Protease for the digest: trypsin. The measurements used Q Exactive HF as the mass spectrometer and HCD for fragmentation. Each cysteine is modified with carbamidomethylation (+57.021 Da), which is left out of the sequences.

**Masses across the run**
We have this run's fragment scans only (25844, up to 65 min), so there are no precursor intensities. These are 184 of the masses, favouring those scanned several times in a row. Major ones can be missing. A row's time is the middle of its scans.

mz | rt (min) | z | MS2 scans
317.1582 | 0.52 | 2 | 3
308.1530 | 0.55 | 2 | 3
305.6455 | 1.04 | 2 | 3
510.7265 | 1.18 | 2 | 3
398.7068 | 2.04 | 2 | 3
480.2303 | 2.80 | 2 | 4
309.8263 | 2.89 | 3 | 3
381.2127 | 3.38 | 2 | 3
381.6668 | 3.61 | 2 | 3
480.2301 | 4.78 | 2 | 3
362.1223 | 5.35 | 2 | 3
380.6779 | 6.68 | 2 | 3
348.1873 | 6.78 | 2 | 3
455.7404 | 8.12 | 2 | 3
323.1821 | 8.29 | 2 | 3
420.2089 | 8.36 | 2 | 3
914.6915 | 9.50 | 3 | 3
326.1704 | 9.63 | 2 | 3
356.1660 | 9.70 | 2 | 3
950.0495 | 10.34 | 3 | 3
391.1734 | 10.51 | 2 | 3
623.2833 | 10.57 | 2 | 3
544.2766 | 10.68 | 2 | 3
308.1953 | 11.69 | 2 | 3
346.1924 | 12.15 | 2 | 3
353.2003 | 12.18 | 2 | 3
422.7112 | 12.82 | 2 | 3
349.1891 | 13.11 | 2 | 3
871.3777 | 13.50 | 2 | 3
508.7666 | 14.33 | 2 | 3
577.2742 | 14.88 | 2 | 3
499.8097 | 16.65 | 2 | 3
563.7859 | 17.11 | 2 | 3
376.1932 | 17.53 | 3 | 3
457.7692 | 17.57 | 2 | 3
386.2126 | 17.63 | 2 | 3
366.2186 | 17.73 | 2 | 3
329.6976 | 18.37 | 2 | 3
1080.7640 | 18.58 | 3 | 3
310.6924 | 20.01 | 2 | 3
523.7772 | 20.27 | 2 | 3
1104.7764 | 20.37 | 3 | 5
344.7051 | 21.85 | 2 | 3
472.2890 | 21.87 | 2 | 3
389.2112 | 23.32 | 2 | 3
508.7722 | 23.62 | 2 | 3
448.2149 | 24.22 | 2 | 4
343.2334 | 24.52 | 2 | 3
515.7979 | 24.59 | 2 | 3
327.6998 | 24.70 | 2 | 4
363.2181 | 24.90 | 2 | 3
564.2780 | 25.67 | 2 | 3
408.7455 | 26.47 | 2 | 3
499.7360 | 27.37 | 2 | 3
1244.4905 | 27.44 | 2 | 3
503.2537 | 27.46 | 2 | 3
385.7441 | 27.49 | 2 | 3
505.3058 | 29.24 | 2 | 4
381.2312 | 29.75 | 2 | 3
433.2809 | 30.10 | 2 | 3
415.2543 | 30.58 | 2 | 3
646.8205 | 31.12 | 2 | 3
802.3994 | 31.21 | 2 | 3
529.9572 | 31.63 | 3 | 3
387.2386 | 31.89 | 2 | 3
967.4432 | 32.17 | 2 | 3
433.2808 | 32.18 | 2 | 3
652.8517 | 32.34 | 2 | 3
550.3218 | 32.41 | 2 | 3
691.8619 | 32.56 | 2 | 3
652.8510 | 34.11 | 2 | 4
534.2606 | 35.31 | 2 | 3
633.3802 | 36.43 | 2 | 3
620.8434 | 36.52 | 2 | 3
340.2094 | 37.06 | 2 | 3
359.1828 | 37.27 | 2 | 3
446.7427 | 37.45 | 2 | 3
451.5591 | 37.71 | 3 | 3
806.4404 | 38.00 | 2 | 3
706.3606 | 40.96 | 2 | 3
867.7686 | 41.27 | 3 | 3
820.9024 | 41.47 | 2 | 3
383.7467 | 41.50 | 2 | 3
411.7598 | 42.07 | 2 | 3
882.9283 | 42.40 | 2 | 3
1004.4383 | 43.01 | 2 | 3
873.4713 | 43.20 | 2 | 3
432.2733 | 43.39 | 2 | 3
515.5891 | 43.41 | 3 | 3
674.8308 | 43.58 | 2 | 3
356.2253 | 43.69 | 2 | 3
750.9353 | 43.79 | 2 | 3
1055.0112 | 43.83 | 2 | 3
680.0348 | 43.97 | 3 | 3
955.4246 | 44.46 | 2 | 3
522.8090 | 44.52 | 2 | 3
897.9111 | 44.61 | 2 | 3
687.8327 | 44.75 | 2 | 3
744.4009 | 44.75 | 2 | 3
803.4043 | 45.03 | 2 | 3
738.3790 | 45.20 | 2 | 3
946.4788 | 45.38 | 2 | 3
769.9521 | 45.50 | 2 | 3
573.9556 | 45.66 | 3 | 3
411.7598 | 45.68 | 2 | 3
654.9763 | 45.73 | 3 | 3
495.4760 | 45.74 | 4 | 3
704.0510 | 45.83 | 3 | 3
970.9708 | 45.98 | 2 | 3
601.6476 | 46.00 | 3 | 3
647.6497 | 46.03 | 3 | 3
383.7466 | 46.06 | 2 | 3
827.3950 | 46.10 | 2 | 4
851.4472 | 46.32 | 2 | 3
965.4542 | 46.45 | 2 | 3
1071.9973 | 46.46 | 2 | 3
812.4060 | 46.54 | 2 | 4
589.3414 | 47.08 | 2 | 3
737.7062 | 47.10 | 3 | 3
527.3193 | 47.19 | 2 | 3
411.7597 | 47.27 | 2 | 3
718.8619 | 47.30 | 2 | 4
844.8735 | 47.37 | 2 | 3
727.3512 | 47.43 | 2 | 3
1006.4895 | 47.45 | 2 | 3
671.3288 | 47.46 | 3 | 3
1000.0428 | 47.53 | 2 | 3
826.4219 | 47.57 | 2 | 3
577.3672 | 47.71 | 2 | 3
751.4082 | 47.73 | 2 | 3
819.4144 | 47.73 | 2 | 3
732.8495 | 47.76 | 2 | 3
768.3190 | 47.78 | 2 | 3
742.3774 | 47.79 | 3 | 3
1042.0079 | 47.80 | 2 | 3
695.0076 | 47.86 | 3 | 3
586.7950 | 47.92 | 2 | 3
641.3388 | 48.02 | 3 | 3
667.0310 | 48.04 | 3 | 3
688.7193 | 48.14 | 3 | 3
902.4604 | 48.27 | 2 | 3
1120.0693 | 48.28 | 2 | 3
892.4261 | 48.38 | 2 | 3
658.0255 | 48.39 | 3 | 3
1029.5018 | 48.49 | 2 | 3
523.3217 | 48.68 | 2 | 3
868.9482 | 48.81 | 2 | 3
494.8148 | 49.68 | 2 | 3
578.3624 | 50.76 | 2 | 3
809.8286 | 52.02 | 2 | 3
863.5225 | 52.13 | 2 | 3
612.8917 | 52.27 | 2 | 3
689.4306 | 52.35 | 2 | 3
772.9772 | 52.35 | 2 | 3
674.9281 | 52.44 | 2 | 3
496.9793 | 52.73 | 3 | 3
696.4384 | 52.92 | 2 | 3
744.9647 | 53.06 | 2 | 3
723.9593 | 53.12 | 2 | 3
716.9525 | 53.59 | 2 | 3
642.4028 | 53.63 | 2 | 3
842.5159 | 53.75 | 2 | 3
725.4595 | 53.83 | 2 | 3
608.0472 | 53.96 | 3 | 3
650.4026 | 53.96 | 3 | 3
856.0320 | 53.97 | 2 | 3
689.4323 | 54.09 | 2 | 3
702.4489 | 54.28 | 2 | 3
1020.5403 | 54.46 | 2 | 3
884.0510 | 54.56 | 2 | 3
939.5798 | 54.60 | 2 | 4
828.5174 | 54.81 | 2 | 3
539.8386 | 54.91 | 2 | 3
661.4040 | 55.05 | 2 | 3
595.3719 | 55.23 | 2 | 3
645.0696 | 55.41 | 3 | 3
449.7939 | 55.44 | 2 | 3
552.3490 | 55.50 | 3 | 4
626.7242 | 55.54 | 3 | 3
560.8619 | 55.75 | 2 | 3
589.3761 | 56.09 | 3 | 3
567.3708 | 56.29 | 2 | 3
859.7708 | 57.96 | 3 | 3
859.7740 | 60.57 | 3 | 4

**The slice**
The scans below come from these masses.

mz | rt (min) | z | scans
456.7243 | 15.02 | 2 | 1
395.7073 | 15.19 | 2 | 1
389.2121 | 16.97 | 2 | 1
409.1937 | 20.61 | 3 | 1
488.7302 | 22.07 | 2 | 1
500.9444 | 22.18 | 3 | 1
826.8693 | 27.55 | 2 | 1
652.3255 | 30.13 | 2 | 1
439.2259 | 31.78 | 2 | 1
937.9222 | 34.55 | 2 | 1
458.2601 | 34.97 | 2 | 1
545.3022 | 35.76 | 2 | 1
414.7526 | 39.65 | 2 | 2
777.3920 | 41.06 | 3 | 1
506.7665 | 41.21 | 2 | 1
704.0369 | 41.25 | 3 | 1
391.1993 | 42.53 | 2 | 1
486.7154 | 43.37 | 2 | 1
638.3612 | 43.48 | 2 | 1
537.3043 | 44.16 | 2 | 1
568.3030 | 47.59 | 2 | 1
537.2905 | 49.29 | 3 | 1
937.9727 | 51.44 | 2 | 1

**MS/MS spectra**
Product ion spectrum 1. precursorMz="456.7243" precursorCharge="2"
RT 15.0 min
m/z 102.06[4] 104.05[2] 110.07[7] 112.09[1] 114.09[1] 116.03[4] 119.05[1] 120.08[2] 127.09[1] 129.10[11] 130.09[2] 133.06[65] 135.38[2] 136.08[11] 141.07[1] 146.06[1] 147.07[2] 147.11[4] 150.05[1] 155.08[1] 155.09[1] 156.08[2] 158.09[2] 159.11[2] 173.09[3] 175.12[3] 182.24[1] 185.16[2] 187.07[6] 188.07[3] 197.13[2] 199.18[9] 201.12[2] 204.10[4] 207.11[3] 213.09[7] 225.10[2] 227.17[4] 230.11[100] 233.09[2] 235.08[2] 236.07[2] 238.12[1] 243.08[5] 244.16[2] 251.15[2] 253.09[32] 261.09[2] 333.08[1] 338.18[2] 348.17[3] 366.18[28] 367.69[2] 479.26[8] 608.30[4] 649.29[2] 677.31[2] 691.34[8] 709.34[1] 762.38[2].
Hits:
  DHIIETAN (99%)
Labelled peaks:
m/z 102.06[4] [imm. E] 104.05[2] [none] 110.07[7] [imm. H] 112.09[1] [none] 114.09[1] [none] 116.03[4] [y1-17] 119.05[1] [none] 120.08[2] [none] 127.09[1] [none] 129.10[11] [none] 130.09[2] [none] 133.06[65] [y1] 135.38[2] [none] 136.08[11] [none] 141.07[1] [none] 146.06[1] [none] 147.07[2] [none] 147.11[4] [none] 150.05[1] [none] 155.08[1] [internal TA-18] 155.09[1] [none] 156.08[2] [none] 158.09[2] [none] 159.11[2] [none] 173.09[3] [internal TA] 175.12[3] [none] 182.24[1] [none] 185.16[2] [none] 187.07[6] [y2-17] 188.07[3] [none] 197.13[2] [none] 199.18[9] [internal II-28] 201.12[2] [none] 204.10[4] [y2] 207.11[3] [none] 213.09[7] [none] 225.10[2] [a2] 227.17[4] [internal II] 230.11[100] [none] 233.09[2] [none] 235.08[2] [b2-18] 236.07[2] [none] 238.12[1] [none] 243.08[5] [none] 244.16[2] [none] 251.15[2] [internal HI] 253.09[32] [b2] 261.09[2] [none] 333.08[1] [none] 338.18[2] [a3] 348.17[3] [b3-18] 366.18[28] [b3] 367.69[2] [none] 479.26[8] [b4] 608.30[4] [b5] 649.29[2] [none] 677.31[2] [none] 691.34[8] [b6-18] 709.34[1] [none] 762.38[2] [b7-18].

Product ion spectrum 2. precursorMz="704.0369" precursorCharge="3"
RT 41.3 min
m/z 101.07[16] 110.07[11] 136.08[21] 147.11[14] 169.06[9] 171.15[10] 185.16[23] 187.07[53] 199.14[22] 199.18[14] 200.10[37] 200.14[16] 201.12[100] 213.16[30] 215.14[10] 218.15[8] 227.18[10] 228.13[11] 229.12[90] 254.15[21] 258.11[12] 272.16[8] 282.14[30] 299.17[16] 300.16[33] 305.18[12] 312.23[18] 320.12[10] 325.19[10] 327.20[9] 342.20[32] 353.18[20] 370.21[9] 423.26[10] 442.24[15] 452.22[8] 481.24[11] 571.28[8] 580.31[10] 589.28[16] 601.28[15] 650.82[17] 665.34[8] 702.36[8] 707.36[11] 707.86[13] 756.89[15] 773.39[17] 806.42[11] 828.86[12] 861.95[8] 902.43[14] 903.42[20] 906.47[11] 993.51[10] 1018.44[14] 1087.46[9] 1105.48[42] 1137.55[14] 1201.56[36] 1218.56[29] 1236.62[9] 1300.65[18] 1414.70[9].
Hits:
  EGLAQVVLVGNQEAIM(ox)HSAK (99%)
Labelled peaks:
m/z 101.07[16] [imm. Q] 110.07[11] [imm. H] 136.08[21] [none] 147.11[14] [y1] 169.06[9] [b2-18] 171.15[10] [internal VV-28] 185.16[23] [internal VL-28] 187.07[53] [b2] 199.14[22] [internal VV] 199.18[14] [none] 200.10[37] [internal AQ] 200.14[16] [y2-18] 201.12[100] [y2-17] 213.16[30] [internal VL] 215.14[10] [none] 218.15[8] [y2] 227.18[10] [none] 228.13[11] [internal QV] 229.12[90] [none] 254.15[21] [none] 258.11[12] [internal QE] 272.16[8] [a3] 282.14[30] [b3-18] 299.17[16] [internal AQV] 300.16[33] [b3] 305.18[12] [y3] 312.23[18] [internal VVL] 320.12[10] [none] 325.19[10] [none] 327.20[9] [internal QVV] 342.20[32] [none] 353.18[20] [b4-18] 370.21[9] [internal GLAQ] 423.26[10] [none] 442.24[15] [y4] 452.22[8] [none] 481.24[11] [b5-18] 571.28[8] [none] 580.31[10] [b6-18] 589.28[16] [y5] 601.28[15] [y11^2] 650.82[17] [y12^2] 665.34[8] [none] 702.36[8] [y6] 707.36[11] [y13^2] 707.86[13] [y13^2+i] 756.89[15] [y14^2] 773.39[17] [y7] 806.42[11] [y15^2] 828.86[12] [none] 861.95[8] [y16-17^2] 902.43[14] [y8] 903.42[20] [none] 906.47[11] [none] 993.51[10] [none] 1018.44[14] [none] 1087.46[9] [none] 1105.48[42] [none] 1137.55[14] [y11-64] 1201.56[36] [y11] 1218.56[29] [none] 1236.62[9] [none] 1300.65[18] [y12] 1414.70[9] [none].
Probably mixed in: DLLLTSSYLSDSGSTGEHTK, 3+, precursor 704.34. Ions: 229.12 = b2; 342.20 = b3; 571.28 = y5; 1018.44 = y10; 1105.48 = y11; 1218.56 = y12

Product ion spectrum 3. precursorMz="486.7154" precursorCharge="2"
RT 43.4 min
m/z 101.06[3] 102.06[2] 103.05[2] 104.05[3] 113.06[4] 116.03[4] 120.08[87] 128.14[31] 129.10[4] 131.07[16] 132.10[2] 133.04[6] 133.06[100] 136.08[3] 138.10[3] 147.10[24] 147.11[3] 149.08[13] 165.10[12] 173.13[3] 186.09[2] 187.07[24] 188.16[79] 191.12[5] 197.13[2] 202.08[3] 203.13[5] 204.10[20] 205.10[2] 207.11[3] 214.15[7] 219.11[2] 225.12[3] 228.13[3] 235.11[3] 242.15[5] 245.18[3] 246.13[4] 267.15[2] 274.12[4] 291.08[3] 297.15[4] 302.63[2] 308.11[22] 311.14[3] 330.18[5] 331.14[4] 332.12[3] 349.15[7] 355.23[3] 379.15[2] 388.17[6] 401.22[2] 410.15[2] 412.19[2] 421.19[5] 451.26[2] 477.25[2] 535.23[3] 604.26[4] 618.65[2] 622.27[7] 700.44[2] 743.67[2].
Hits:
  FCINSFAN (99%)
Labelled peaks:
m/z 101.06[3] [none] 102.06[2] [none] 103.05[2] [none] 104.05[3] [none] 113.06[4] [none] 116.03[4] [y1-17] 120.08[87] [imm. F] 128.14[31] [none] 129.10[4] [none] 131.07[16] [none] 132.10[2] [none] 133.04[6] [imm. C(cam)] 133.06[100] [y1] 136.08[3] [none] 138.10[3] [none] 147.10[24] [none] 147.11[3] [none] 149.08[13] [none] 165.10[12] [none] 173.13[3] [none] 186.09[2] [y2-18] 187.07[24] [y2-17] 188.16[79] [none] 191.12[5] [internal FA-28] 197.13[2] [none] 202.08[3] [internal NS] 203.13[5] [none] 204.10[20] [y2] 205.10[2] [none] 207.11[3] [internal SF-28] 214.15[7] [none] 219.11[2] [internal FA] 225.12[3] [none] 228.13[3] [internal IN] 235.11[3] [internal SF] 242.15[5] [none] 245.18[3] [none] 246.13[4] [internal CI-28] 267.15[2] [none] 274.12[4] [internal CI] 291.08[3] [none] 297.15[4] [none] 302.63[2] [none] 308.11[22] [b2] 311.14[3] [none] 330.18[5] [none] 331.14[4] [internal NSF-18] 332.12[3] [none] 349.15[7] [internal NSF] 355.23[3] [none] 379.15[2] [none] 388.17[6] [internal CIN] 401.22[2] [none] 410.15[2] [none] 412.19[2] [none] 421.19[5] [b3] 451.26[2] [none] 477.25[2] [none] 535.23[3] [b4] 604.26[4] [b5-18] 618.65[2] [none] 622.27[7] [b5] 700.44[2] [none] 743.67[2] [none].

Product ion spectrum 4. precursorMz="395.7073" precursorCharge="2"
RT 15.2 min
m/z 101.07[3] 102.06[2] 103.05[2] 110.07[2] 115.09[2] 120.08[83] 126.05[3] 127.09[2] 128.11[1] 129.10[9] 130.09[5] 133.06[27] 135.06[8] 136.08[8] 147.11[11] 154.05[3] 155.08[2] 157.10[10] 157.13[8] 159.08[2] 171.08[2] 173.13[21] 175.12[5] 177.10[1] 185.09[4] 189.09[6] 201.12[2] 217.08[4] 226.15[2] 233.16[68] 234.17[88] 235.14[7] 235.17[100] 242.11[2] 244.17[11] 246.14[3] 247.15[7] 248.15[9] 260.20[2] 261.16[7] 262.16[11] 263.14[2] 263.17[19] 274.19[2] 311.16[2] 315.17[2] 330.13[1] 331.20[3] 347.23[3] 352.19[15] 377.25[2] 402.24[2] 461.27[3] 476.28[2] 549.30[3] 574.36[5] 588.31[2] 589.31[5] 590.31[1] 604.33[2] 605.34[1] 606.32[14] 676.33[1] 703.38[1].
Hits:
  SPGFASPK (99%)
Labelled peaks:
m/z 101.07[3] [none] 102.06[2] [none] 103.05[2] [none] 110.07[2] [none] 115.09[2] [none] 120.08[83] [imm. F] 126.05[3] [none] 127.09[2] [none] 128.11[1] [none] 129.10[9] [y1-18] 130.09[5] [y1-17] 133.06[27] [none] 135.06[8] [none] 136.08[8] [none] 147.11[11] [y1] 154.05[3] [none] 155.08[2] [none] 157.10[10] [a2] 157.13[8] [none] 159.08[2] [none] 171.08[2] [none] 173.13[21] [none] 175.12[5] [none] 177.10[1] [none] 185.09[4] [b2] 189.09[6] [none] 201.12[2] [none] 217.08[4] [none] 226.15[2] [y2-18] 233.16[68] [none] 234.17[88] [none] 235.14[7] [none] 235.17[100] [none] 242.11[2] [b3] 244.17[11] [y2] 246.14[3] [none] 247.15[7] [none] 248.15[9] [none] 260.20[2] [none] 261.16[7] [none] 262.16[11] [none] 263.14[2] [none] 263.17[19] [none] 274.19[2] [none] 311.16[2] [none] 315.17[2] [none] 330.13[1] [none] 331.20[3] [y3] 347.23[3] [none] 352.19[15] [y7^2] 377.25[2] [none] 402.24[2] [y4] 461.27[3] [none] 476.28[2] [none] 549.30[3] [y5] 574.36[5] [none] 588.31[2] [y6-18] 589.31[5] [none] 590.31[1] [none] 604.33[2] [none] 605.34[1] [none] 606.32[14] [y6] 676.33[1] [none] 703.38[1] [y7].

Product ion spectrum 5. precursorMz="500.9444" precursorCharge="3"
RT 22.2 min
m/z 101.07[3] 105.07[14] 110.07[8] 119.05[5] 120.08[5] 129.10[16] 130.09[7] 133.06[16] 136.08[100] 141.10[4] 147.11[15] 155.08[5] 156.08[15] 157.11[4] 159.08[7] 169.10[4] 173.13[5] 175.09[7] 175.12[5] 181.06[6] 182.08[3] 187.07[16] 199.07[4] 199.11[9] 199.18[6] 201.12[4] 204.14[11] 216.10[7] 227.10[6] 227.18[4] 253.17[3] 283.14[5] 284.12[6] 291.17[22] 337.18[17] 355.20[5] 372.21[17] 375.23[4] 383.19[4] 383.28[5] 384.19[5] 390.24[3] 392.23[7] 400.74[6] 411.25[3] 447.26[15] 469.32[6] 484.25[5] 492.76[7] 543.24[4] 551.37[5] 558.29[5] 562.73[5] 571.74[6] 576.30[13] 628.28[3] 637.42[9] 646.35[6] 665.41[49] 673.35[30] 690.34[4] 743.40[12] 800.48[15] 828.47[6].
Hits:
  ILRPANYPEGVSGK (99%)
Labelled peaks:
m/z 101.07[3] [none] 105.07[14] [none] 110.07[8] [none] 119.05[5] [none] 120.08[5] [none] 129.10[16] [y1-18] 130.09[7] [y1-17] 133.06[16] [none] 136.08[100] [imm. Y] 141.10[4] [internal PA-28] 147.11[15] [y1] 155.08[5] [none] 156.08[15] [none] 157.11[4] [none] 159.08[7] [internal EG-28] 169.10[4] [internal PA] 173.13[5] [none] 175.09[7] [none] 175.12[5] [none] 181.06[6] [none] 182.08[3] [none] 187.07[16] [internal EG] 199.07[4] [none] 199.11[9] [internal PE-28] 199.18[6] [a2] 201.12[4] [none] 204.14[11] [y2] 216.10[7] [none] 227.10[6] [internal PE] 227.18[4] [b2] 253.17[3] [none] 283.14[5] [internal PAN] 284.12[6] [internal PEG] 291.17[22] [y3] 337.18[17] [y7^2] 355.20[5] [none] 372.21[17] [none] 375.23[4] [none] 383.19[4] [internal PEGV] 383.28[5] [b3] 384.19[5] [none] 390.24[3] [y4] 392.23[7] [none] 400.74[6] [none] 411.25[3] [none] 447.26[15] [y5] 469.32[6] [none] 484.25[5] [none] 492.76[7] [none] 543.24[4] [none] 551.37[5] [b5] 558.29[5] [y6-18] 562.73[5] [none] 571.74[6] [none] 576.30[13] [y6] 628.28[3] [none] 637.42[9] [none] 646.35[6] [none] 665.41[49] [b6] 673.35[30] [y7] 690.34[4] [none] 743.40[12] [none] 800.48[15] [a7] 828.47[6] [b7].

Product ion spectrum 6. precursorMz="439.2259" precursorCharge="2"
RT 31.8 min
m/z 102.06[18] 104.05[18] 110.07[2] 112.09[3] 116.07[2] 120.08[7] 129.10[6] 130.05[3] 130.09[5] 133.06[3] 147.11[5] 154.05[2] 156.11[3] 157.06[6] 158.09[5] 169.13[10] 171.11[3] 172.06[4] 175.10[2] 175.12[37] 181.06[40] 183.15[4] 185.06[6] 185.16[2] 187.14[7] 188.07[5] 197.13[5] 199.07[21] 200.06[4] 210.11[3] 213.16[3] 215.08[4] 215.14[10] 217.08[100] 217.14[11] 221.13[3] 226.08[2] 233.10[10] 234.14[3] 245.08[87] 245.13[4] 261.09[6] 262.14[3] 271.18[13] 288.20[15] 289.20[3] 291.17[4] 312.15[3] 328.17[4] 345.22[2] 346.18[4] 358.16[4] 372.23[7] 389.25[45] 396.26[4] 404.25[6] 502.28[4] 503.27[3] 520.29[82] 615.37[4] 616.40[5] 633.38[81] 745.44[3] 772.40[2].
Hits:
  DELMTLR (98%)
Labelled peaks:
m/z 102.06[18] [imm. E] 104.05[18] [imm. M] 110.07[2] [none] 112.09[3] [imm. R-17] 116.07[2] [none] 120.08[7] [none] 129.10[6] [none] 130.05[3] [none] 130.09[5] [none] 133.06[3] [none] 147.11[5] [none] 154.05[2] [none] 156.11[3] [none] 157.06[6] [none] 158.09[5] [y1-17] 169.13[10] [none] 171.11[3] [none] 172.06[4] [none] 175.10[2] [none] 175.12[37] [y1] 181.06[40] [none] 183.15[4] [none] 185.06[6] [none] 185.16[2] [none] 187.14[7] [internal TL-28] 188.07[5] [none] 197.13[5] [internal TL-18] 199.07[21] [none] 200.06[4] [none] 210.11[3] [none] 213.16[3] [none] 215.08[4] [internal MT-18] 215.14[10] [internal TL] 217.08[100] [a2] 217.14[11] [internal LM-28] 221.13[3] [none] 226.08[2] [none] 233.10[10] [internal MT] 234.14[3] [none] 245.08[87] [b2] 245.13[4] [internal LM] 261.09[6] [none] 262.14[3] [none] 271.18[13] [y2-17] 288.20[15] [y2] 289.20[3] [none] 291.17[4] [none] 312.15[3] [none] 328.17[4] [internal LMT-18] 345.22[2] [none] 346.18[4] [internal LMT] 358.16[4] [b3] 372.23[7] [y3-17] 389.25[45] [y3] 396.26[4] [none] 404.25[6] [none] 502.28[4] [y4-18] 503.27[3] [y4-17] 520.29[82] [y4] 615.37[4] [y5-18] 616.40[5] [none] 633.38[81] [y5] 745.44[3] [none] 772.40[2] [none].

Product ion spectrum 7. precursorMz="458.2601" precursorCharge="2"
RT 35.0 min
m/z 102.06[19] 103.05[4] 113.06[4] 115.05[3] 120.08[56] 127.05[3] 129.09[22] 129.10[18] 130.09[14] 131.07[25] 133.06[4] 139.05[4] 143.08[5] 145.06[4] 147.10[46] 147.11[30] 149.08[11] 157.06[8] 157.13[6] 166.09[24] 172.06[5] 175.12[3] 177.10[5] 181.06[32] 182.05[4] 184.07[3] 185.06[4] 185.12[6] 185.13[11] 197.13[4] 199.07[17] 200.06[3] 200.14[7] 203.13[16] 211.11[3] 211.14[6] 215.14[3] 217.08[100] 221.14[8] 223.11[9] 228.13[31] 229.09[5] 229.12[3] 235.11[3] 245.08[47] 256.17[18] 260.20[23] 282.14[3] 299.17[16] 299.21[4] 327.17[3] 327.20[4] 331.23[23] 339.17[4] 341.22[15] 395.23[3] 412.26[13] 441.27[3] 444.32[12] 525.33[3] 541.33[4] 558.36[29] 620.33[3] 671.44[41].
Hits:
  DELNLALK (99%)
Labelled peaks:
m/z 102.06[19] [imm. E] 103.05[4] [none] 113.06[4] [none] 115.05[3] [none] 120.08[56] [none] 127.05[3] [none] 129.09[22] [none] 129.10[18] [y1-18] 130.09[14] [y1-17] 131.07[25] [none] 133.06[4] [none] 139.05[4] [none] 143.08[5] [none] 145.06[4] [none] 147.10[46] [none] 147.11[30] [y1] 149.08[11] [none] 157.06[8] [none] 157.13[6] [none] 166.09[24] [none] 172.06[5] [none] 175.12[3] [none] 177.10[5] [none] 181.06[32] [none] 182.05[4] [none] 184.07[3] [none] 185.06[4] [none] 185.12[6] [none] 185.13[11] [none] 197.13[4] [none] 199.07[17] [none] 200.06[3] [none] 200.14[7] [none] 203.13[16] [none] 211.11[3] [none] 211.14[6] [none] 215.14[3] [none] 217.08[100] [a2] 221.14[8] [none] 223.11[9] [none] 228.13[31] [none] 229.09[5] [none] 229.12[3] [none] 235.11[3] [none] 245.08[47] [b2] 256.17[18] [none] 260.20[23] [y2] 282.14[3] [none] 299.17[16] [internal NLA] 299.21[4] [none] 327.17[3] [none] 327.20[4] [none] 331.23[23] [y3] 339.17[4] [none] 341.22[15] [internal LNL] 395.23[3] [none] 412.26[13] [internal LNLA] 441.27[3] [none] 444.32[12] [y4] 525.33[3] [none] 541.33[4] [y5-17] 558.36[29] [y5] 620.33[3] [none] 671.44[41] [y6].

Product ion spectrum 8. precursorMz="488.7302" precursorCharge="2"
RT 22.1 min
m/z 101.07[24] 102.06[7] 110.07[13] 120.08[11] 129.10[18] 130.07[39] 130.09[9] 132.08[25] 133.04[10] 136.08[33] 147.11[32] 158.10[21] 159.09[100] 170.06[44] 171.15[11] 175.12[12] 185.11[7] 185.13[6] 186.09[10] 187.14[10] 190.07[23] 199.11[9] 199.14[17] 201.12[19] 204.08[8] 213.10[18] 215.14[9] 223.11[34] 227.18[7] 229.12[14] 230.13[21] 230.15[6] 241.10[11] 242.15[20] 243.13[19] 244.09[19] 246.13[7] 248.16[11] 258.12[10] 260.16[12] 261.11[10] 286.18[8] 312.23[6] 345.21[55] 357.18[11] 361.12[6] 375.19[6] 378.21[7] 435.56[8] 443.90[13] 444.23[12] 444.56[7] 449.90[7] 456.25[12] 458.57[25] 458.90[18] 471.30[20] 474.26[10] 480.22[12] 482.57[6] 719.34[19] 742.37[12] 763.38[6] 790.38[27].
Hits:
  WANMEPTK (99%)
Labelled peaks:
m/z 101.07[24] [none] 102.06[7] [imm. E] 110.07[13] [none] 120.08[11] [none] 129.10[18] [y1-18] 130.07[39] [none] 130.09[9] [y1-17] 132.08[25] [none] 133.04[10] [none] 136.08[33] [none] 147.11[32] [y1] 158.10[21] [none] 159.09[100] [imm. W] 170.06[44] [none] 171.15[11] [none] 175.12[12] [none] 185.11[7] [none] 185.13[6] [none] 186.09[10] [none] 187.14[10] [none] 190.07[23] [none] 199.11[9] [none] 199.14[17] [none] 201.12[19] [none] 204.08[8] [none] 213.10[18] [none] 215.14[9] [none] 223.11[34] [none] 227.18[7] [none] 229.12[14] [y4-17^2] 230.13[21] [a2] 230.15[6] [y2-18] 241.10[11] [none] 242.15[20] [none] 243.13[19] [none] 244.09[19] [none] 246.13[7] [none] 248.16[11] [y2] 258.12[10] [b2] 260.16[12] [none] 261.11[10] [none] 286.18[8] [none] 312.23[6] [none] 345.21[55] [y3] 357.18[11] [none] 361.12[6] [none] 375.19[6] [none] 378.21[7] [none] 435.56[8] [none] 443.90[13] [none] 444.23[12] [none] 444.56[7] [none] 449.90[7] [none] 456.25[12] [y4-18] 458.57[25] [none] 458.90[18] [none] 471.30[20] [none] 474.26[10] [y4] 480.22[12] [parent-17^2] 482.57[6] [none] 719.34[19] [y6] 742.37[12] [none] 763.38[6] [none] 790.38[27] [y7].

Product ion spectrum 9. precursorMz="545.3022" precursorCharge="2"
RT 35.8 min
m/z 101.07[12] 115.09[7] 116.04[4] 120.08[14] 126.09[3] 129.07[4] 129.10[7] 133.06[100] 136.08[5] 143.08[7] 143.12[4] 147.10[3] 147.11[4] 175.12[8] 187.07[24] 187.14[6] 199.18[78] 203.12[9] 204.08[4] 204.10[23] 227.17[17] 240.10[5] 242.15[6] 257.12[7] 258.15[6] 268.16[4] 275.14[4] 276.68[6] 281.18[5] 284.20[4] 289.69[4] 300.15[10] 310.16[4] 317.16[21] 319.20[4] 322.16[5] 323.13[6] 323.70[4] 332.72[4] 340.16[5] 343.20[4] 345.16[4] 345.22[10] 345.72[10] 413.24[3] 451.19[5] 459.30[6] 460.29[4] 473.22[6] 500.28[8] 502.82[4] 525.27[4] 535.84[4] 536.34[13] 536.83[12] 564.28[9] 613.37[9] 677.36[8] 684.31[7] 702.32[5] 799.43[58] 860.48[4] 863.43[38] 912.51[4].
Hits:
  LIGEIIEM(ox)R (99%)
Labelled peaks:
m/z 101.07[12] [none] 115.09[7] [none] 116.04[4] [none] 120.08[14] [none] 126.09[3] [none] 129.07[4] [none] 129.10[7] [none] 133.06[100] [none] 136.08[5] [none] 143.08[7] [none] 143.12[4] [none] 147.10[3] [none] 147.11[4] [none] 175.12[8] [y1] 187.07[24] [none] 187.14[6] [none] 199.18[78] [a2] 203.12[9] [none] 204.08[4] [none] 204.10[23] [none] 227.17[17] [b2] 240.10[5] [none] 242.15[6] [none] 257.12[7] [none] 258.15[6] [y2-64] 268.16[4] [none] 275.14[4] [none] 276.68[6] [none] 281.18[5] [none] 284.20[4] [b3] 289.69[4] [none] 300.15[10] [internal IGE] 310.16[4] [none] 317.16[21] [none] 319.20[4] [none] 322.16[5] [y2] 323.13[6] [none] 323.70[4] [none] 332.72[4] [none] 340.16[5] [none] 343.20[4] [none] 345.16[4] [none] 345.22[10] [none] 345.72[10] [none] 413.24[3] [b4] 451.19[5] [y3] 459.30[6] [none] 460.29[4] [none] 473.22[6] [none] 500.28[8] [y4-64] 502.82[4] [none] 525.27[4] [none] 535.84[4] [none] 536.34[13] [none] 536.83[12] [none] 564.28[9] [y4] 613.37[9] [y5-64] 677.36[8] [y5] 684.31[7] [none] 702.32[5] [none] 799.43[58] [y7-64] 860.48[4] [none] 863.43[38] [y7] 912.51[4] [y8-64].

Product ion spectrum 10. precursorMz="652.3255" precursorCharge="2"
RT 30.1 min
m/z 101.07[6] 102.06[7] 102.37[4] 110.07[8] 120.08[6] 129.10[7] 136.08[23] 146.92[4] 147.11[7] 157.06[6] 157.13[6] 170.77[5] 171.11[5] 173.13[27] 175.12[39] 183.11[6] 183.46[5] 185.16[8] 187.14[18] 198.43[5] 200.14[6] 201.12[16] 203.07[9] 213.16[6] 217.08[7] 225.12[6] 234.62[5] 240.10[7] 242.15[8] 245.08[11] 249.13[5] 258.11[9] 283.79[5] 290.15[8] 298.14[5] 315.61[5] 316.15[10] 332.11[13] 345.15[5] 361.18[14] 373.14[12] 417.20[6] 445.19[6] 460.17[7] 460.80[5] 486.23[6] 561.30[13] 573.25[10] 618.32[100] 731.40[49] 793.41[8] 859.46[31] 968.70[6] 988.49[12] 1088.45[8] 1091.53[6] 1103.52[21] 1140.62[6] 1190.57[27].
Hits:
  ISDEQLGSIADR (99%)
Labelled peaks:
m/z 101.07[6] [imm. Q] 102.06[7] [imm. E] 102.37[4] [none] 110.07[8] [none] 120.08[6] [none] 129.10[7] [none] 136.08[23] [none] 146.92[4] [none] 147.11[7] [none] 157.06[6] [none] 157.13[6] [none] 170.77[5] [none] 171.11[5] [internal LG] 173.13[27] [a2] 175.12[39] [y1] 183.11[6] [b2-18] 183.46[5] [none] 185.16[8] [none] 187.14[18] [none] 198.43[5] [none] 200.14[6] [none] 201.12[16] [b2] 203.07[9] [internal SD] 213.16[6] [none] 217.08[7] [internal DE-28] 225.12[6] [none] 234.62[5] [none] 240.10[7] [internal EQ-18] 242.15[8] [internal QL] 245.08[11] [internal DE] 249.13[5] [none] 258.11[9] [internal EQ] 283.79[5] [none] 290.15[8] [y2] 298.14[5] [b3-18] 315.61[5] [none] 316.15[10] [b3] 332.11[13] [internal SDE] 345.15[5] [none] 361.18[14] [y3] 373.14[12] [internal DEQ] 417.20[6] [a4] 445.19[6] [b4] 460.17[7] [internal SDEQ] 460.80[5] [none] 486.23[6] [none] 561.30[13] [y5] 573.25[10] [b5] 618.32[100] [y6] 731.40[49] [y7] 793.41[8] [none] 859.46[31] [y8] 968.70[6] [none] 988.49[12] [none] 1088.45[8] [none] 1091.53[6] [none] 1103.52[21] [none] 1140.62[6] [none] 1190.57[27] [y11].

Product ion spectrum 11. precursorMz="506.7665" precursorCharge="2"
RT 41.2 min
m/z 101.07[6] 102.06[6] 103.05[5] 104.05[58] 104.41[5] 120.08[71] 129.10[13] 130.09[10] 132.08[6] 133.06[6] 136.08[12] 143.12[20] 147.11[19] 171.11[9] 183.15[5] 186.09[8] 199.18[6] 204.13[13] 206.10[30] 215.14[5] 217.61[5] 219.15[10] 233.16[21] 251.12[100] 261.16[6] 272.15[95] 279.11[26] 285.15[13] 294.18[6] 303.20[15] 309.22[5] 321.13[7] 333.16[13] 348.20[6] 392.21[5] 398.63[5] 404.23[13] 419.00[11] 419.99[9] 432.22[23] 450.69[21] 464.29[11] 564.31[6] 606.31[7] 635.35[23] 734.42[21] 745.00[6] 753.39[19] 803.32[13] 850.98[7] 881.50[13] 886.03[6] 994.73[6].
Hits:
  MFVANFVGK (99%)
Labelled peaks:
m/z 101.07[6] [none] 102.06[6] [none] 103.05[5] [none] 104.05[58] [imm. M] 104.41[5] [none] 120.08[71] [imm. F] 129.10[13] [y1-18] 130.09[10] [y1-17] 132.08[6] [none] 133.06[6] [none] 136.08[12] [none] 143.12[20] [internal VA-28] 147.11[19] [y1] 171.11[9] [internal VA] 183.15[5] [none] 186.09[8] [internal AN] 199.18[6] [none] 204.13[13] [y2] 206.10[30] [none] 215.14[5] [none] 217.61[5] [none] 219.15[10] [none] 233.16[21] [none] 251.12[100] [a2] 261.16[6] [none] 272.15[95] [none] 279.11[26] [b2] 285.15[13] [internal VAN] 294.18[6] [none] 303.20[15] [y3] 309.22[5] [none] 321.13[7] [none] 333.16[13] [internal ANF] 348.20[6] [none] 392.21[5] [none] 398.63[5] [none] 404.23[13] [none] 419.00[11] [none] 419.99[9] [none] 432.22[23] [internal FVAN] 450.69[21] [none] 464.29[11] [none] 564.31[6] [y5] 606.31[7] [none] 635.35[23] [y6] 734.42[21] [y7] 745.00[6] [none] 753.39[19] [none] 803.32[13] [none] 850.98[7] [none] 881.50[13] [y8] 886.03[6] [none] 994.73[6] [none].

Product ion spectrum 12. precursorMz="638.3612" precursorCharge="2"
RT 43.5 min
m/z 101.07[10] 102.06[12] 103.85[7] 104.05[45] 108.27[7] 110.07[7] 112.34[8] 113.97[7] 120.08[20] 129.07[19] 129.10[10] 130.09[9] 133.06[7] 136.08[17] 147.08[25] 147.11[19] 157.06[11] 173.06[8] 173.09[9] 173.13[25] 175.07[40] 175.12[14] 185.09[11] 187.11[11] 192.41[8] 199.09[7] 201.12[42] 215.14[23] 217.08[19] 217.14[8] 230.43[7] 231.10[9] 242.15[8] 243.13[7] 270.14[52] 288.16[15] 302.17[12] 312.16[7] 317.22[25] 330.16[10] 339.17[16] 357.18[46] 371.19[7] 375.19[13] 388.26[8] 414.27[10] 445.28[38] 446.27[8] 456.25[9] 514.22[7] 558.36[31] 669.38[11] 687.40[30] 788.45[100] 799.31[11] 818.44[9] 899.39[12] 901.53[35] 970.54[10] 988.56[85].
Hits:
  SSLSITEIGAGLK (99%)
Labelled peaks:
m/z 101.07[10] [internal GA-28] 102.06[12] [imm. E] 103.85[7] [none] 104.05[45] [none] 108.27[7] [none] 110.07[7] [none] 112.34[8] [none] 113.97[7] [none] 120.08[20] [none] 129.07[19] [internal GA] 129.10[10] [y1-18] 130.09[9] [y1-17] 133.06[7] [none] 136.08[17] [none] 147.08[25] [a2] 147.11[19] [y1] 157.06[11] [b2-18] 173.06[8] [none] 173.09[9] [none] 173.13[25] [internal SL-28] 175.07[40] [b2] 175.12[14] [none] 185.09[11] [none] 187.11[11] [none] 192.41[8] [none] 199.09[7] [none] 201.12[42] [internal SL] 215.14[23] [internal IT] 217.08[19] [none] 217.14[8] [none] 230.43[7] [none] 231.10[9] [internal TE] 242.15[8] [internal IGA] 243.13[7] [internal EI] 270.14[52] [b3-18] 288.16[15] [b3] 302.17[12] [internal SIT] 312.16[7] [none] 317.22[25] [y3] 330.16[10] [none] 339.17[16] [none] 357.18[46] [b4-18] 371.19[7] [internal EIGA] 375.19[13] [b4] 388.26[8] [y4] 414.27[10] [none] 445.28[38] [y5] 446.27[8] [none] 456.25[9] [none] 514.22[7] [none] 558.36[31] [y6] 669.38[11] [none] 687.40[30] [y7] 788.45[100] [y8] 799.31[11] [none] 818.44[9] [none] 899.39[12] [none] 901.53[35] [y9] 970.54[10] [y10-18] 988.56[85] [y10].

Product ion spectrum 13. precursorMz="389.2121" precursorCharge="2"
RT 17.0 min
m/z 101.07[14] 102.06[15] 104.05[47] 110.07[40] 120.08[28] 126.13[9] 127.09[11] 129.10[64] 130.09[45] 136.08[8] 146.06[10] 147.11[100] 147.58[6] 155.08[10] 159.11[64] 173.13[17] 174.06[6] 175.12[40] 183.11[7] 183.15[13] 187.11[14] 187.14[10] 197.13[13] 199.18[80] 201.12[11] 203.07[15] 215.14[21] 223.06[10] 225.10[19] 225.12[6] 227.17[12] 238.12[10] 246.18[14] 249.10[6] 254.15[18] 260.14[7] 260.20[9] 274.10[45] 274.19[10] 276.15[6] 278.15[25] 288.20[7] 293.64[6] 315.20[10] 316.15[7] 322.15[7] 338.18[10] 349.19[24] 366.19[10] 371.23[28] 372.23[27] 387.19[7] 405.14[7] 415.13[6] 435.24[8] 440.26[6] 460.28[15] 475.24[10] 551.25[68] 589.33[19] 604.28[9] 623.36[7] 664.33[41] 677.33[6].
Hits:
  IISDAMK (98%)
Labelled peaks:
m/z 101.07[14] [none] 102.06[15] [none] 104.05[47] [imm. M] 110.07[40] [none] 120.08[28] [none] 126.13[9] [none] 127.09[11] [none] 129.10[64] [y1-18] 130.09[45] [y1-17] 136.08[8] [none] 146.06[10] [none] 147.11[100] [y1] 147.58[6] [none] 155.08[10] [none] 159.11[64] [none] 173.13[17] [none] 174.06[6] [none] 175.12[40] [none] 183.11[7] [none] 183.15[13] [none] 187.11[14] [none] 187.14[10] [none] 197.13[13] [none] 199.18[80] [a2] 201.12[11] [none] 203.07[15] [none] 215.14[21] [none] 223.06[10] [none] 225.10[19] [none] 225.12[6] [none] 227.17[12] [b2] 238.12[10] [none] 246.18[14] [none] 249.10[6] [none] 254.15[18] [none] 260.14[7] [y2-18] 260.20[9] [none] 274.10[45] [internal SDA] 274.19[10] [none] 276.15[6] [none] 278.15[25] [y2] 288.20[7] [none] 293.64[6] [none] 315.20[10] [none] 316.15[7] [internal ISD] 322.15[7] [none] 338.18[10] [none] 349.19[24] [y3] 366.19[10] [none] 371.23[28] [none] 372.23[27] [none] 387.19[7] [internal ISDA] 405.14[7] [internal SDAM] 415.13[6] [none] 435.24[8] [none] 440.26[6] [none] 460.28[15] [none] 475.24[10] [none] 551.25[68] [y5] 589.33[19] [none] 604.28[9] [none] 623.36[7] [none] 664.33[41] [y6] 677.33[6] [none].

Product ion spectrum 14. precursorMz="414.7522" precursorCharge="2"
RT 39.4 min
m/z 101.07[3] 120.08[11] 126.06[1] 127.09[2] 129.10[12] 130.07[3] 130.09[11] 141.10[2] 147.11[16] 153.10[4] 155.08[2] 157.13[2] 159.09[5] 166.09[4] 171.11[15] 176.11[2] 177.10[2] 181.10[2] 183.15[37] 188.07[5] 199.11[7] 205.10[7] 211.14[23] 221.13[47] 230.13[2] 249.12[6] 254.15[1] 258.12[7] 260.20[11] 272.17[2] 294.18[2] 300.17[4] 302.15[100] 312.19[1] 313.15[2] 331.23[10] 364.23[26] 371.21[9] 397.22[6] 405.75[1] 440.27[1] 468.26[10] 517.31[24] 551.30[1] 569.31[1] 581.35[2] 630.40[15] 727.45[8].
Hits:
  TPIWALK (99%)
Labelled peaks:
m/z 101.07[3] [none] 120.08[11] [none] 126.06[1] [none] 127.09[2] [none] 129.10[12] [y1-18] 130.07[3] [none] 130.09[11] [y1-17] 141.10[2] [none] 147.11[16] [y1] 153.10[4] [none] 155.08[2] [none] 157.13[2] [none] 159.09[5] [imm. W] 166.09[4] [none] 171.11[15] [a2] 176.11[2] [none] 177.10[2] [none] 181.10[2] [b2-18] 183.15[37] [none] 188.07[5] [none] 199.11[7] [b2] 205.10[7] [none] 211.14[23] [none] 221.13[47] [none] 230.13[2] [none] 249.12[6] [none] 254.15[1] [none] 258.12[7] [none] 260.20[11] [y2] 272.17[2] [none] 294.18[2] [b3-18] 300.17[4] [none] 302.15[100] [none] 312.19[1] [b3] 313.15[2] [none] 331.23[10] [y3] 364.23[26] [y6^2] 371.21[9] [internal IWA] 397.22[6] [internal PIW] 405.75[1] [parent-18^2] 440.27[1] [none] 468.26[10] [internal PIWA] 517.31[24] [y4] 551.30[1] [b5-18] 569.31[1] [b5] 581.35[2] [internal PIWAL] 630.40[15] [y5] 727.45[8] [y6].

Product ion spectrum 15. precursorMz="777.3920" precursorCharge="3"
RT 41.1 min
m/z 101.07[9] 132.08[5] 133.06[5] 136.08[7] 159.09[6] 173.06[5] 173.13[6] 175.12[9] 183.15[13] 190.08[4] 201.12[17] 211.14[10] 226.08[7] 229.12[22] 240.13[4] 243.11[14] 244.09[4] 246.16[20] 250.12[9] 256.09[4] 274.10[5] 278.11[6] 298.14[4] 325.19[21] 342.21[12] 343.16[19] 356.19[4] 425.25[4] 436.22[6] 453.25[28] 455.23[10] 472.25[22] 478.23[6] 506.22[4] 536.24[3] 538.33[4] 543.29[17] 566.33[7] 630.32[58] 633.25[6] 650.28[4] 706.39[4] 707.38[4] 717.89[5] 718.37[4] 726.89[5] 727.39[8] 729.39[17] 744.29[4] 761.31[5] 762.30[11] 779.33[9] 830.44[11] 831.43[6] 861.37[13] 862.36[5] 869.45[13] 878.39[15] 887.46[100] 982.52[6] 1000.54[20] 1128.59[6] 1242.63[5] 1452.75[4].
Hits:
  VENYGSEVPLNQIGTVSAPEAR (99%)
Labelled peaks:
m/z 101.07[9] [imm. Q] 132.08[5] [none] 133.06[5] [none] 136.08[7] [imm. Y] 159.09[6] [none] 173.06[5] [none] 173.13[6] [none] 175.12[9] [y1] 183.15[13] [internal PL-28] 190.08[4] [none] 201.12[17] [a2] 211.14[10] [internal PL] 226.08[7] [internal EN-18] 229.12[22] [b2] 240.13[4] [none] 243.11[14] [internal NQ] 244.09[4] [internal EN] 246.16[20] [y2] 250.12[9] [internal NY-28] 256.09[4] [internal GSE-18] 274.10[5] [internal GSE] 278.11[6] [internal NY] 298.14[4] [internal APE] 325.19[21] [internal PLN] 342.21[12] [none] 343.16[19] [b3] 356.19[4] [y7-18^2] 425.25[4] [none] 436.22[6] [none] 453.25[28] [internal PLNQ] 455.23[10] [y4-17] 472.25[22] [y4] 478.23[6] [a4] 506.22[4] [b4] 536.24[3] [none] 538.33[4] [none] 543.29[17] [y5] 566.33[7] [internal PLNQI] 630.32[58] [y6] 633.25[6] [b6-17] 650.28[4] [b6] 706.39[4] [none] 707.38[4] [none] 717.89[5] [y14-18^2] 718.37[4] [y14-17^2] 726.89[5] [y14^2] 727.39[8] [y14^2+i] 729.39[17] [y7] 744.29[4] [none] 761.31[5] [b7-18] 762.30[11] [b7-17] 779.33[9] [b7] 830.44[11] [y8] 831.43[6] [none] 861.37[13] [b8-17] 862.36[5] [none] 869.45[13] [y9-18] 878.39[15] [b8] 887.46[100] [y9] 982.52[6] [y10-18] 1000.54[20] [y10] 1128.59[6] [none] 1242.63[5] [none] 1452.75[4] [none].

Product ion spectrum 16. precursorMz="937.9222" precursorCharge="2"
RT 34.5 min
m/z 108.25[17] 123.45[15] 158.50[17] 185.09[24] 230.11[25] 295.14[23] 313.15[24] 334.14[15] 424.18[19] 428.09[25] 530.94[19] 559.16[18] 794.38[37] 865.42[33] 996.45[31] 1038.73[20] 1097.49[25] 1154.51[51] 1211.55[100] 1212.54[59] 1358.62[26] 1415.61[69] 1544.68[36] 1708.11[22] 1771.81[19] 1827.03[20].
Hits:
  GATTEGFGGTMATQENFR (99%)
Labelled peaks:
m/z 108.25[17] [none] 123.45[15] [none] 158.50[17] [none] 185.09[24] [none] 230.11[25] [b3] 295.14[23] [none] 313.15[24] [b4-18] 334.14[15] [internal EGF] 424.18[19] [none] 428.09[25] [none] 530.94[19] [none] 559.16[18] [none] 794.38[37] [y6] 865.42[33] [y7] 996.45[31] [y8] 1038.73[20] [none] 1097.49[25] [y9] 1154.51[51] [y10] 1211.55[100] [y11] 1212.54[59] [none] 1358.62[26] [y12] 1415.61[69] [y13] 1544.68[36] [y14] 1708.11[22] [none] 1771.81[19] [none] 1827.03[20] [none].

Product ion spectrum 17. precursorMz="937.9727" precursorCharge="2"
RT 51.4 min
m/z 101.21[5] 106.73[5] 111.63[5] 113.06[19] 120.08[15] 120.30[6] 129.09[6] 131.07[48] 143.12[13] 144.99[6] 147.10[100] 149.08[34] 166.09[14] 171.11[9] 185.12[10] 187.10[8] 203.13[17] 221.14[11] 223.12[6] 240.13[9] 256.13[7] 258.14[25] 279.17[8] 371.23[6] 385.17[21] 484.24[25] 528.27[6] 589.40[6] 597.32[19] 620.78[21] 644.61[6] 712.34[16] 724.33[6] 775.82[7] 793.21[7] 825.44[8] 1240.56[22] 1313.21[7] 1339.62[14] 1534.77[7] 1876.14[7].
Hits:
  PSAEVIDIDENGVISGLF (99%)
Labelled peaks:
m/z 101.21[5] [none] 106.73[5] [none] 111.63[5] [none] 113.06[19] [none] 120.08[15] [imm. F] 120.30[6] [none] 129.09[6] [none] 131.07[48] [none] 143.12[13] [none] 144.99[6] [none] 147.10[100] [none] 149.08[34] [none] 166.09[14] [y1] 171.11[9] [none] 185.12[10] [none] 187.10[8] [none] 203.13[17] [none] 221.14[11] [none] 223.12[6] [none] 240.13[9] [internal ISG-18] 256.13[7] [b3] 258.14[25] [internal ISG] 279.17[8] [y2] 371.23[6] [none] 385.17[21] [b4] 484.24[25] [b5] 528.27[6] [none] 589.40[6] [none] 597.32[19] [b6] 620.78[21] [none] 644.61[6] [none] 712.34[16] [b7] 724.33[6] [none] 775.82[7] [none] 793.21[7] [none] 825.44[8] [b8] 1240.56[22] [b12] 1313.21[7] [none] 1339.62[14] [b13] 1534.77[7] [none] 1876.14[7] [none].

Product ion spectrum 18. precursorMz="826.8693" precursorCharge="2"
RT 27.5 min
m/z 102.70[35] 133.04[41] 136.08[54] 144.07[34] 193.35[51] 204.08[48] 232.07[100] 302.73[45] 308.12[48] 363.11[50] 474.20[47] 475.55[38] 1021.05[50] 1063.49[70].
Hits:
  CAMNINGGNTLACTR (60%)
Labelled peaks:
m/z 102.70[35] [none] 133.04[41] [a1] 136.08[54] [none] 144.07[34] [none] 193.35[51] [none] 204.08[48] [a2] 232.07[100] [b2] 302.73[45] [none] 308.12[48] [none] 363.11[50] [b3] 474.20[47] [none] 475.55[38] [none] 1021.05[50] [none] 1063.49[70] [y10].

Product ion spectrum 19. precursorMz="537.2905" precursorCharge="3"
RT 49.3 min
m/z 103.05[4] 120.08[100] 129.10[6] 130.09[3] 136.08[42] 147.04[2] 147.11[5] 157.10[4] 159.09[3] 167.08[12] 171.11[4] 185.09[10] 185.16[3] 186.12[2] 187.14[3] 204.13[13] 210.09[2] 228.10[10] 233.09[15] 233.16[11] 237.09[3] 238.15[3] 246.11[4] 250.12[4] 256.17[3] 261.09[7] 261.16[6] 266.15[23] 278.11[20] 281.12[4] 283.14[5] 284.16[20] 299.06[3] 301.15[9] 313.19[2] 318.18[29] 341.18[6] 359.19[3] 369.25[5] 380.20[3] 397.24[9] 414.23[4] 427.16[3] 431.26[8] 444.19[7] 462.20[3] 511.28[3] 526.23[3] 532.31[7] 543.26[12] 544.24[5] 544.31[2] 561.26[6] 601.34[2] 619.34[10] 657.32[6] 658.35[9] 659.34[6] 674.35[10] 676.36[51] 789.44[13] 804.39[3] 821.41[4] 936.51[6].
Hits:
  YNPSVIFLGSTINGK (99%)
Labelled peaks:
m/z 103.05[4] [none] 120.08[100] [imm. F] 129.10[6] [y1-18] 130.09[3] [y1-17] 136.08[42] [imm. Y] 147.04[2] [none] 147.11[5] [y1] 157.10[4] [internal PS-28] 159.09[3] [none] 167.08[12] [internal PS-18] 171.11[4] [internal LG] 185.09[10] [internal PS] 185.16[3] [none] 186.12[2] [y2-18] 187.14[3] [none] 204.13[13] [y2] 210.09[2] [none] 228.10[10] [internal GST-18] 233.09[15] [none] 233.16[11] [internal IF-28] 237.09[3] [none] 238.15[3] [none] 246.11[4] [internal GST] 250.12[4] [a2] 256.17[3] [none] 261.09[7] [b2-17] 261.16[6] [internal IF] 266.15[23] [internal PSV-18] 278.11[20] [b2] 281.12[4] [none] 283.14[5] [none] 284.16[20] [internal PSV] 299.06[3] [none] 301.15[9] [y3-17] 313.19[2] [none] 318.18[29] [y3] 341.18[6] [none] 359.19[3] [internal LGST] 369.25[5] [none] 380.20[3] [none] 397.24[9] [internal PSVI] 414.23[4] [y4-17] 427.16[3] [none] 431.26[8] [y4] 444.19[7] [b4-18] 462.20[3] [b4] 511.28[3] [none] 526.23[3] [none] 532.31[7] [y5] 543.26[12] [b5-18] 544.24[5] [b5-17] 544.31[2] [internal PSVIF] 561.26[6] [b5] 601.34[2] [none] 619.34[10] [y6] 657.32[6] [b6-17] 658.35[9] [y7-18] 659.34[6] [y7-17] 674.35[10] [b6] 676.36[51] [y7] 789.44[13] [y8] 804.39[3] [b7-17] 821.41[4] [b7] 936.51[6] [y9].

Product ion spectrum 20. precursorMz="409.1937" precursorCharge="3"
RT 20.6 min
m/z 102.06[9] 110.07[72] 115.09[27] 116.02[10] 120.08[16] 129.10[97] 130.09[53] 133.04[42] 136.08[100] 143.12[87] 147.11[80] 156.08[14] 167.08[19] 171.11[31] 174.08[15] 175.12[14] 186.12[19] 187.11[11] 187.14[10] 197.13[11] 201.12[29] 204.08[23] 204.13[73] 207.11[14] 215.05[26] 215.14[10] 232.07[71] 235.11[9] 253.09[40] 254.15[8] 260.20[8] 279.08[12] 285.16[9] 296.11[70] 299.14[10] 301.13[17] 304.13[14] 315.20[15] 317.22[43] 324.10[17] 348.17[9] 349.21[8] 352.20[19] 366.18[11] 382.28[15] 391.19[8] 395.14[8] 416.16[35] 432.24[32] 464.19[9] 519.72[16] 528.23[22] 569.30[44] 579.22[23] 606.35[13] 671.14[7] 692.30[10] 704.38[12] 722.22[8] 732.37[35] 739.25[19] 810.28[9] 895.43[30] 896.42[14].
Hits:
  VACYYHDIGK (99%)
Labelled peaks:
m/z 102.06[9] [none] 110.07[72] [imm. H] 115.09[27] [none] 116.02[10] [none] 120.08[16] [none] 129.10[97] [y1-18] 130.09[53] [y1-17] 133.04[42] [imm. C(cam)] 136.08[100] [imm. Y] 143.12[87] [a2] 147.11[80] [y1] 156.08[14] [none] 167.08[19] [none] 171.11[31] [b2] 174.08[15] [none] 175.12[14] [none] 186.12[19] [y2-18] 187.11[11] [y2-17] 187.14[10] [none] 197.13[11] [none] 201.12[29] [none] 204.08[23] [internal AC-28] 204.13[73] [y2] 207.11[14] [none] 215.05[26] [none] 215.14[10] [none] 232.07[71] [internal AC] 235.11[9] [none] 253.09[40] [internal HD] 254.15[8] [none] 260.20[8] [none] 279.08[12] [none] 285.16[9] [y5^2] 296.11[70] [internal CY-28] 299.14[10] [none] 301.13[17] [internal YH] 304.13[14] [none] 315.20[15] [none] 317.22[43] [y3] 324.10[17] [internal CY] 348.17[9] [none] 349.21[8] [none] 352.20[19] [none] 366.18[11] [internal HDI] 382.28[15] [none] 391.19[8] [none] 395.14[8] [internal ACY] 416.16[35] [internal YHD] 432.24[32] [y4] 464.19[9] [internal YYH] 519.72[16] [y8-17^2] 528.23[22] [y8^2] 569.30[44] [y5] 579.22[23] [internal YYHD] 606.35[13] [none] 671.14[7] [none] 692.30[10] [none] 704.38[12] [none] 722.22[8] [none] 732.37[35] [y6] 739.25[19] [none] 810.28[9] [none] 895.43[30] [y7] 896.42[14] [none].

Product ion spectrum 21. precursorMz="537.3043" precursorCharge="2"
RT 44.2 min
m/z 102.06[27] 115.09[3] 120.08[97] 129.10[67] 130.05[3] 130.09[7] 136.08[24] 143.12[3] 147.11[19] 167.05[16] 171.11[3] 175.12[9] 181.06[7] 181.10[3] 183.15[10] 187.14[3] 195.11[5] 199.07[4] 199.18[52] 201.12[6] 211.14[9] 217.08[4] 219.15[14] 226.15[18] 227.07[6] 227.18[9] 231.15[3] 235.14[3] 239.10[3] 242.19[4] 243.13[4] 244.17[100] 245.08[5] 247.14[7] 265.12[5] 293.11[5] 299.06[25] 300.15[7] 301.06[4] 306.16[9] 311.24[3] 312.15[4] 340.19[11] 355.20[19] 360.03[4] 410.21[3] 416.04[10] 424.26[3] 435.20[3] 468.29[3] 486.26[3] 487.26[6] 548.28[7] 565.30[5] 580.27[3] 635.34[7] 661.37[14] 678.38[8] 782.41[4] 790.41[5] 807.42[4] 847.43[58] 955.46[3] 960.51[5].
Compared with scan 9, the neutral mass is about 16.00 Da lighter. Shared peaks include scan 9's b2 and y1. Moved by the same mass: scan 9's y2 to 306.16, y3 to 435.20, y4 to 548.28, y5 to 661.37, y7 to 847.43.
Hits:
  LIGEIIEMR (99%)
Labelled peaks:
m/z 102.06[27] [imm. E] 115.09[3] [none] 120.08[97] [none] 129.10[67] [none] 130.05[3] [none] 130.09[7] [none] 136.08[24] [none] 143.12[3] [none] 147.11[19] [none] 167.05[16] [none] 171.11[3] [none] 175.12[9] [y1] 181.06[7] [none] 181.10[3] [none] 183.15[10] [none] 187.14[3] [none] 195.11[5] [none] 199.07[4] [none] 199.18[52] [a2] 201.12[6] [none] 211.14[9] [none] 217.08[4] [none] 219.15[14] [none] 226.15[18] [none] 227.07[6] [none] 227.18[9] [b2] 231.15[3] [none] 235.14[3] [none] 239.10[3] [none] 242.19[4] [none] 243.13[4] [none] 244.17[100] [none] 245.08[5] [none] 247.14[7] [none] 265.12[5] [none] 293.11[5] [none] 299.06[25] [none] 300.15[7] [internal IGE] 301.06[4] [none] 306.16[9] [y2] 311.24[3] [none] 312.15[4] [none] 340.19[11] [none] 355.20[19] [none] 360.03[4] [none] 410.21[3] [none] 416.04[10] [none] 424.26[3] [none] 435.20[3] [y3] 468.29[3] [none] 486.26[3] [none] 487.26[6] [internal IIEM] 548.28[7] [y4] 565.30[5] [none] 580.27[3] [none] 635.34[7] [none] 661.37[14] [y5] 678.38[8] [none] 782.41[4] [none] 790.41[5] [y6] 807.42[4] [none] 847.43[58] [y7] 955.46[3] [none] 960.51[5] [y8].

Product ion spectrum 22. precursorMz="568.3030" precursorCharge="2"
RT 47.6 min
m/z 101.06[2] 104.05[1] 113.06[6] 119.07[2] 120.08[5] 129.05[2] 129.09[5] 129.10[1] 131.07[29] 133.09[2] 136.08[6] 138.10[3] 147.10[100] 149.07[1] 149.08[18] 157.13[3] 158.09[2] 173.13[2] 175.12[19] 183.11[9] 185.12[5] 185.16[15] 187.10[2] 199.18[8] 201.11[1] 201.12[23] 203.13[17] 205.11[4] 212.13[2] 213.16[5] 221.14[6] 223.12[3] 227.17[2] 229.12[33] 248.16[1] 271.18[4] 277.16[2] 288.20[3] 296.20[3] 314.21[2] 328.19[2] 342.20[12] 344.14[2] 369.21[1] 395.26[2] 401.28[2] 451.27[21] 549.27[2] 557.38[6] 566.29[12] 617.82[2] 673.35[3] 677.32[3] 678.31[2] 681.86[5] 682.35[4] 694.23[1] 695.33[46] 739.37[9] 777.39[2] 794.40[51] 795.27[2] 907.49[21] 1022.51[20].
Hits:
  LDIVEDYLR (99%)
Labelled peaks:
m/z 101.06[2] [none] 104.05[1] [none] 113.06[6] [none] 119.07[2] [none] 120.08[5] [none] 129.05[2] [none] 129.09[5] [none] 129.10[1] [none] 131.07[29] [none] 133.09[2] [none] 136.08[6] [imm. Y] 138.10[3] [none] 147.10[100] [none] 149.07[1] [none] 149.08[18] [none] 157.13[3] [none] 158.09[2] [y1-17] 173.13[2] [none] 175.12[19] [y1] 183.11[9] [none] 185.12[5] [none] 185.16[15] [internal IV-28] 187.10[2] [none] 199.18[8] [none] 201.11[1] [none] 201.12[23] [a2] 203.13[17] [none] 205.11[4] [none] 212.13[2] [none] 213.16[5] [internal IV] 221.14[6] [none] 223.12[3] [none] 227.17[2] [none] 229.12[33] [b2] 248.16[1] [none] 271.18[4] [y2-17] 277.16[2] [none] 288.20[3] [y2] 296.20[3] [none] 314.21[2] [a3] 328.19[2] [internal DIV] 342.20[12] [b3] 344.14[2] [internal VED] 369.21[1] [none] 395.26[2] [none] 401.28[2] [none] 451.27[21] [y3] 549.27[2] [y4-17] 557.38[6] [none] 566.29[12] [y4] 617.82[2] [none] 673.35[3] [none] 677.32[3] [y5-18] 678.31[2] [y5-17] 681.86[5] [none] 682.35[4] [none] 694.23[1] [none] 695.33[46] [y5] 739.37[9] [none] 777.39[2] [none] 794.40[51] [y6] 795.27[2] [none] 907.49[21] [y7] 1022.51[20] [y8].

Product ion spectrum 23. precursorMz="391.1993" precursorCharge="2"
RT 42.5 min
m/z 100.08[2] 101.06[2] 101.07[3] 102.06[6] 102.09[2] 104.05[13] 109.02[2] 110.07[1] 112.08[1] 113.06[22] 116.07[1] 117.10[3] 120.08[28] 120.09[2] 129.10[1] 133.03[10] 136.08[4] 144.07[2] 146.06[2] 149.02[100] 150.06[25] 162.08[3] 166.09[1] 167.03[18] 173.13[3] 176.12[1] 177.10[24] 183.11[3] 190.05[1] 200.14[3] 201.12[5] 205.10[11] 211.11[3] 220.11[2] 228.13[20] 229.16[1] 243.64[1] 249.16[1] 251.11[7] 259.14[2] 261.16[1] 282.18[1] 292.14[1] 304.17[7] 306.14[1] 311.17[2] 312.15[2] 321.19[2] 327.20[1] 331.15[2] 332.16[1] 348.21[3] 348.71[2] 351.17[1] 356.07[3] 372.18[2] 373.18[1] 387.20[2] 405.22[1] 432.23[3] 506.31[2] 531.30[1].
Hits:
  GFVQVTM (95%)
Labelled peaks:
m/z 100.08[2] [none] 101.06[2] [none] 101.07[3] [imm. Q] 102.06[6] [none] 102.09[2] [none] 104.05[13] [imm. M] 109.02[2] [none] 110.07[1] [none] 112.08[1] [none] 113.06[22] [none] 116.07[1] [none] 117.10[3] [none] 120.08[28] [imm. F] 120.09[2] [none] 129.10[1] [none] 133.03[10] [none] 136.08[4] [none] 144.07[2] [none] 146.06[2] [none] 149.02[100] [none] 150.06[25] [y1] 162.08[3] [none] 166.09[1] [none] 167.03[18] [none] 173.13[3] [none] 176.12[1] [none] 177.10[24] [a2] 183.11[3] [none] 190.05[1] [none] 200.14[3] [none] 201.12[5] [none] 205.10[11] [b2] 211.11[3] [none] 220.11[2] [none] 228.13[20] [none] 229.16[1] [none] 243.64[1] [none] 249.16[1] [none] 251.11[7] [y2] 259.14[2] [none] 261.16[1] [none] 282.18[1] [none] 292.14[1] [none] 304.17[7] [b3] 306.14[1] [none] 311.17[2] [none] 312.15[2] [none] 321.19[2] [none] 327.20[1] [internal VQV] 331.15[2] [none] 332.16[1] [y3-18] 348.21[3] [none] 348.71[2] [none] 351.17[1] [none] 356.07[3] [none] 372.18[2] [none] 373.18[1] [none] 387.20[2] [none] 405.22[1] [none] 432.23[3] [b4] 506.31[2] [none] 531.30[1] [b5].

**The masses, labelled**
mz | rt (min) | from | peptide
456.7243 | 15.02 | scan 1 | DHIIETAN
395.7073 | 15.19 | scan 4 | SPGFASPK
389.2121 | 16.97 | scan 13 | IISDAMK
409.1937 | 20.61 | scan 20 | VACYYHDIGK
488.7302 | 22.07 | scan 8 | WANMEPTK
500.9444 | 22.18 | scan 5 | ILRPANYPEGVSGK
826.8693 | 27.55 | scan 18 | CAMNINGGNTLACTR (uncertain)
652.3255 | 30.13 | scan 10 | ISDEQLGSIADR
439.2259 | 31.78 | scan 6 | DELMTLR
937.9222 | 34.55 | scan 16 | GATTEGFGGTMATQENFR
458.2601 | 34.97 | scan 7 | DELNLALK
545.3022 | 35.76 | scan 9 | LIGEIIEM(ox)R
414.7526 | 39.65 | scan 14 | TPIWALK
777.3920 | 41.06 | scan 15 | VENYGSEVPLNQIGTVSAPEAR
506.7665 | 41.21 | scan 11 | MFVANFVGK
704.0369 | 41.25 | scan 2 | EGLAQVVLVGNQEAIM(ox)HSAK
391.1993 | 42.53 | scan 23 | GFVQVTM
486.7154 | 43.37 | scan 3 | FCINSFAN
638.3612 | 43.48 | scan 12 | SSLSITEIGAGLK
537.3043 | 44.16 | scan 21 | LIGEIIEMR
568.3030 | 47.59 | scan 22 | LDIVEDYLR
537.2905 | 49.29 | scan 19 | YNPSVIFLGSTINGK
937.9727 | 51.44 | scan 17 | PSAEVIDIDENGVISGLF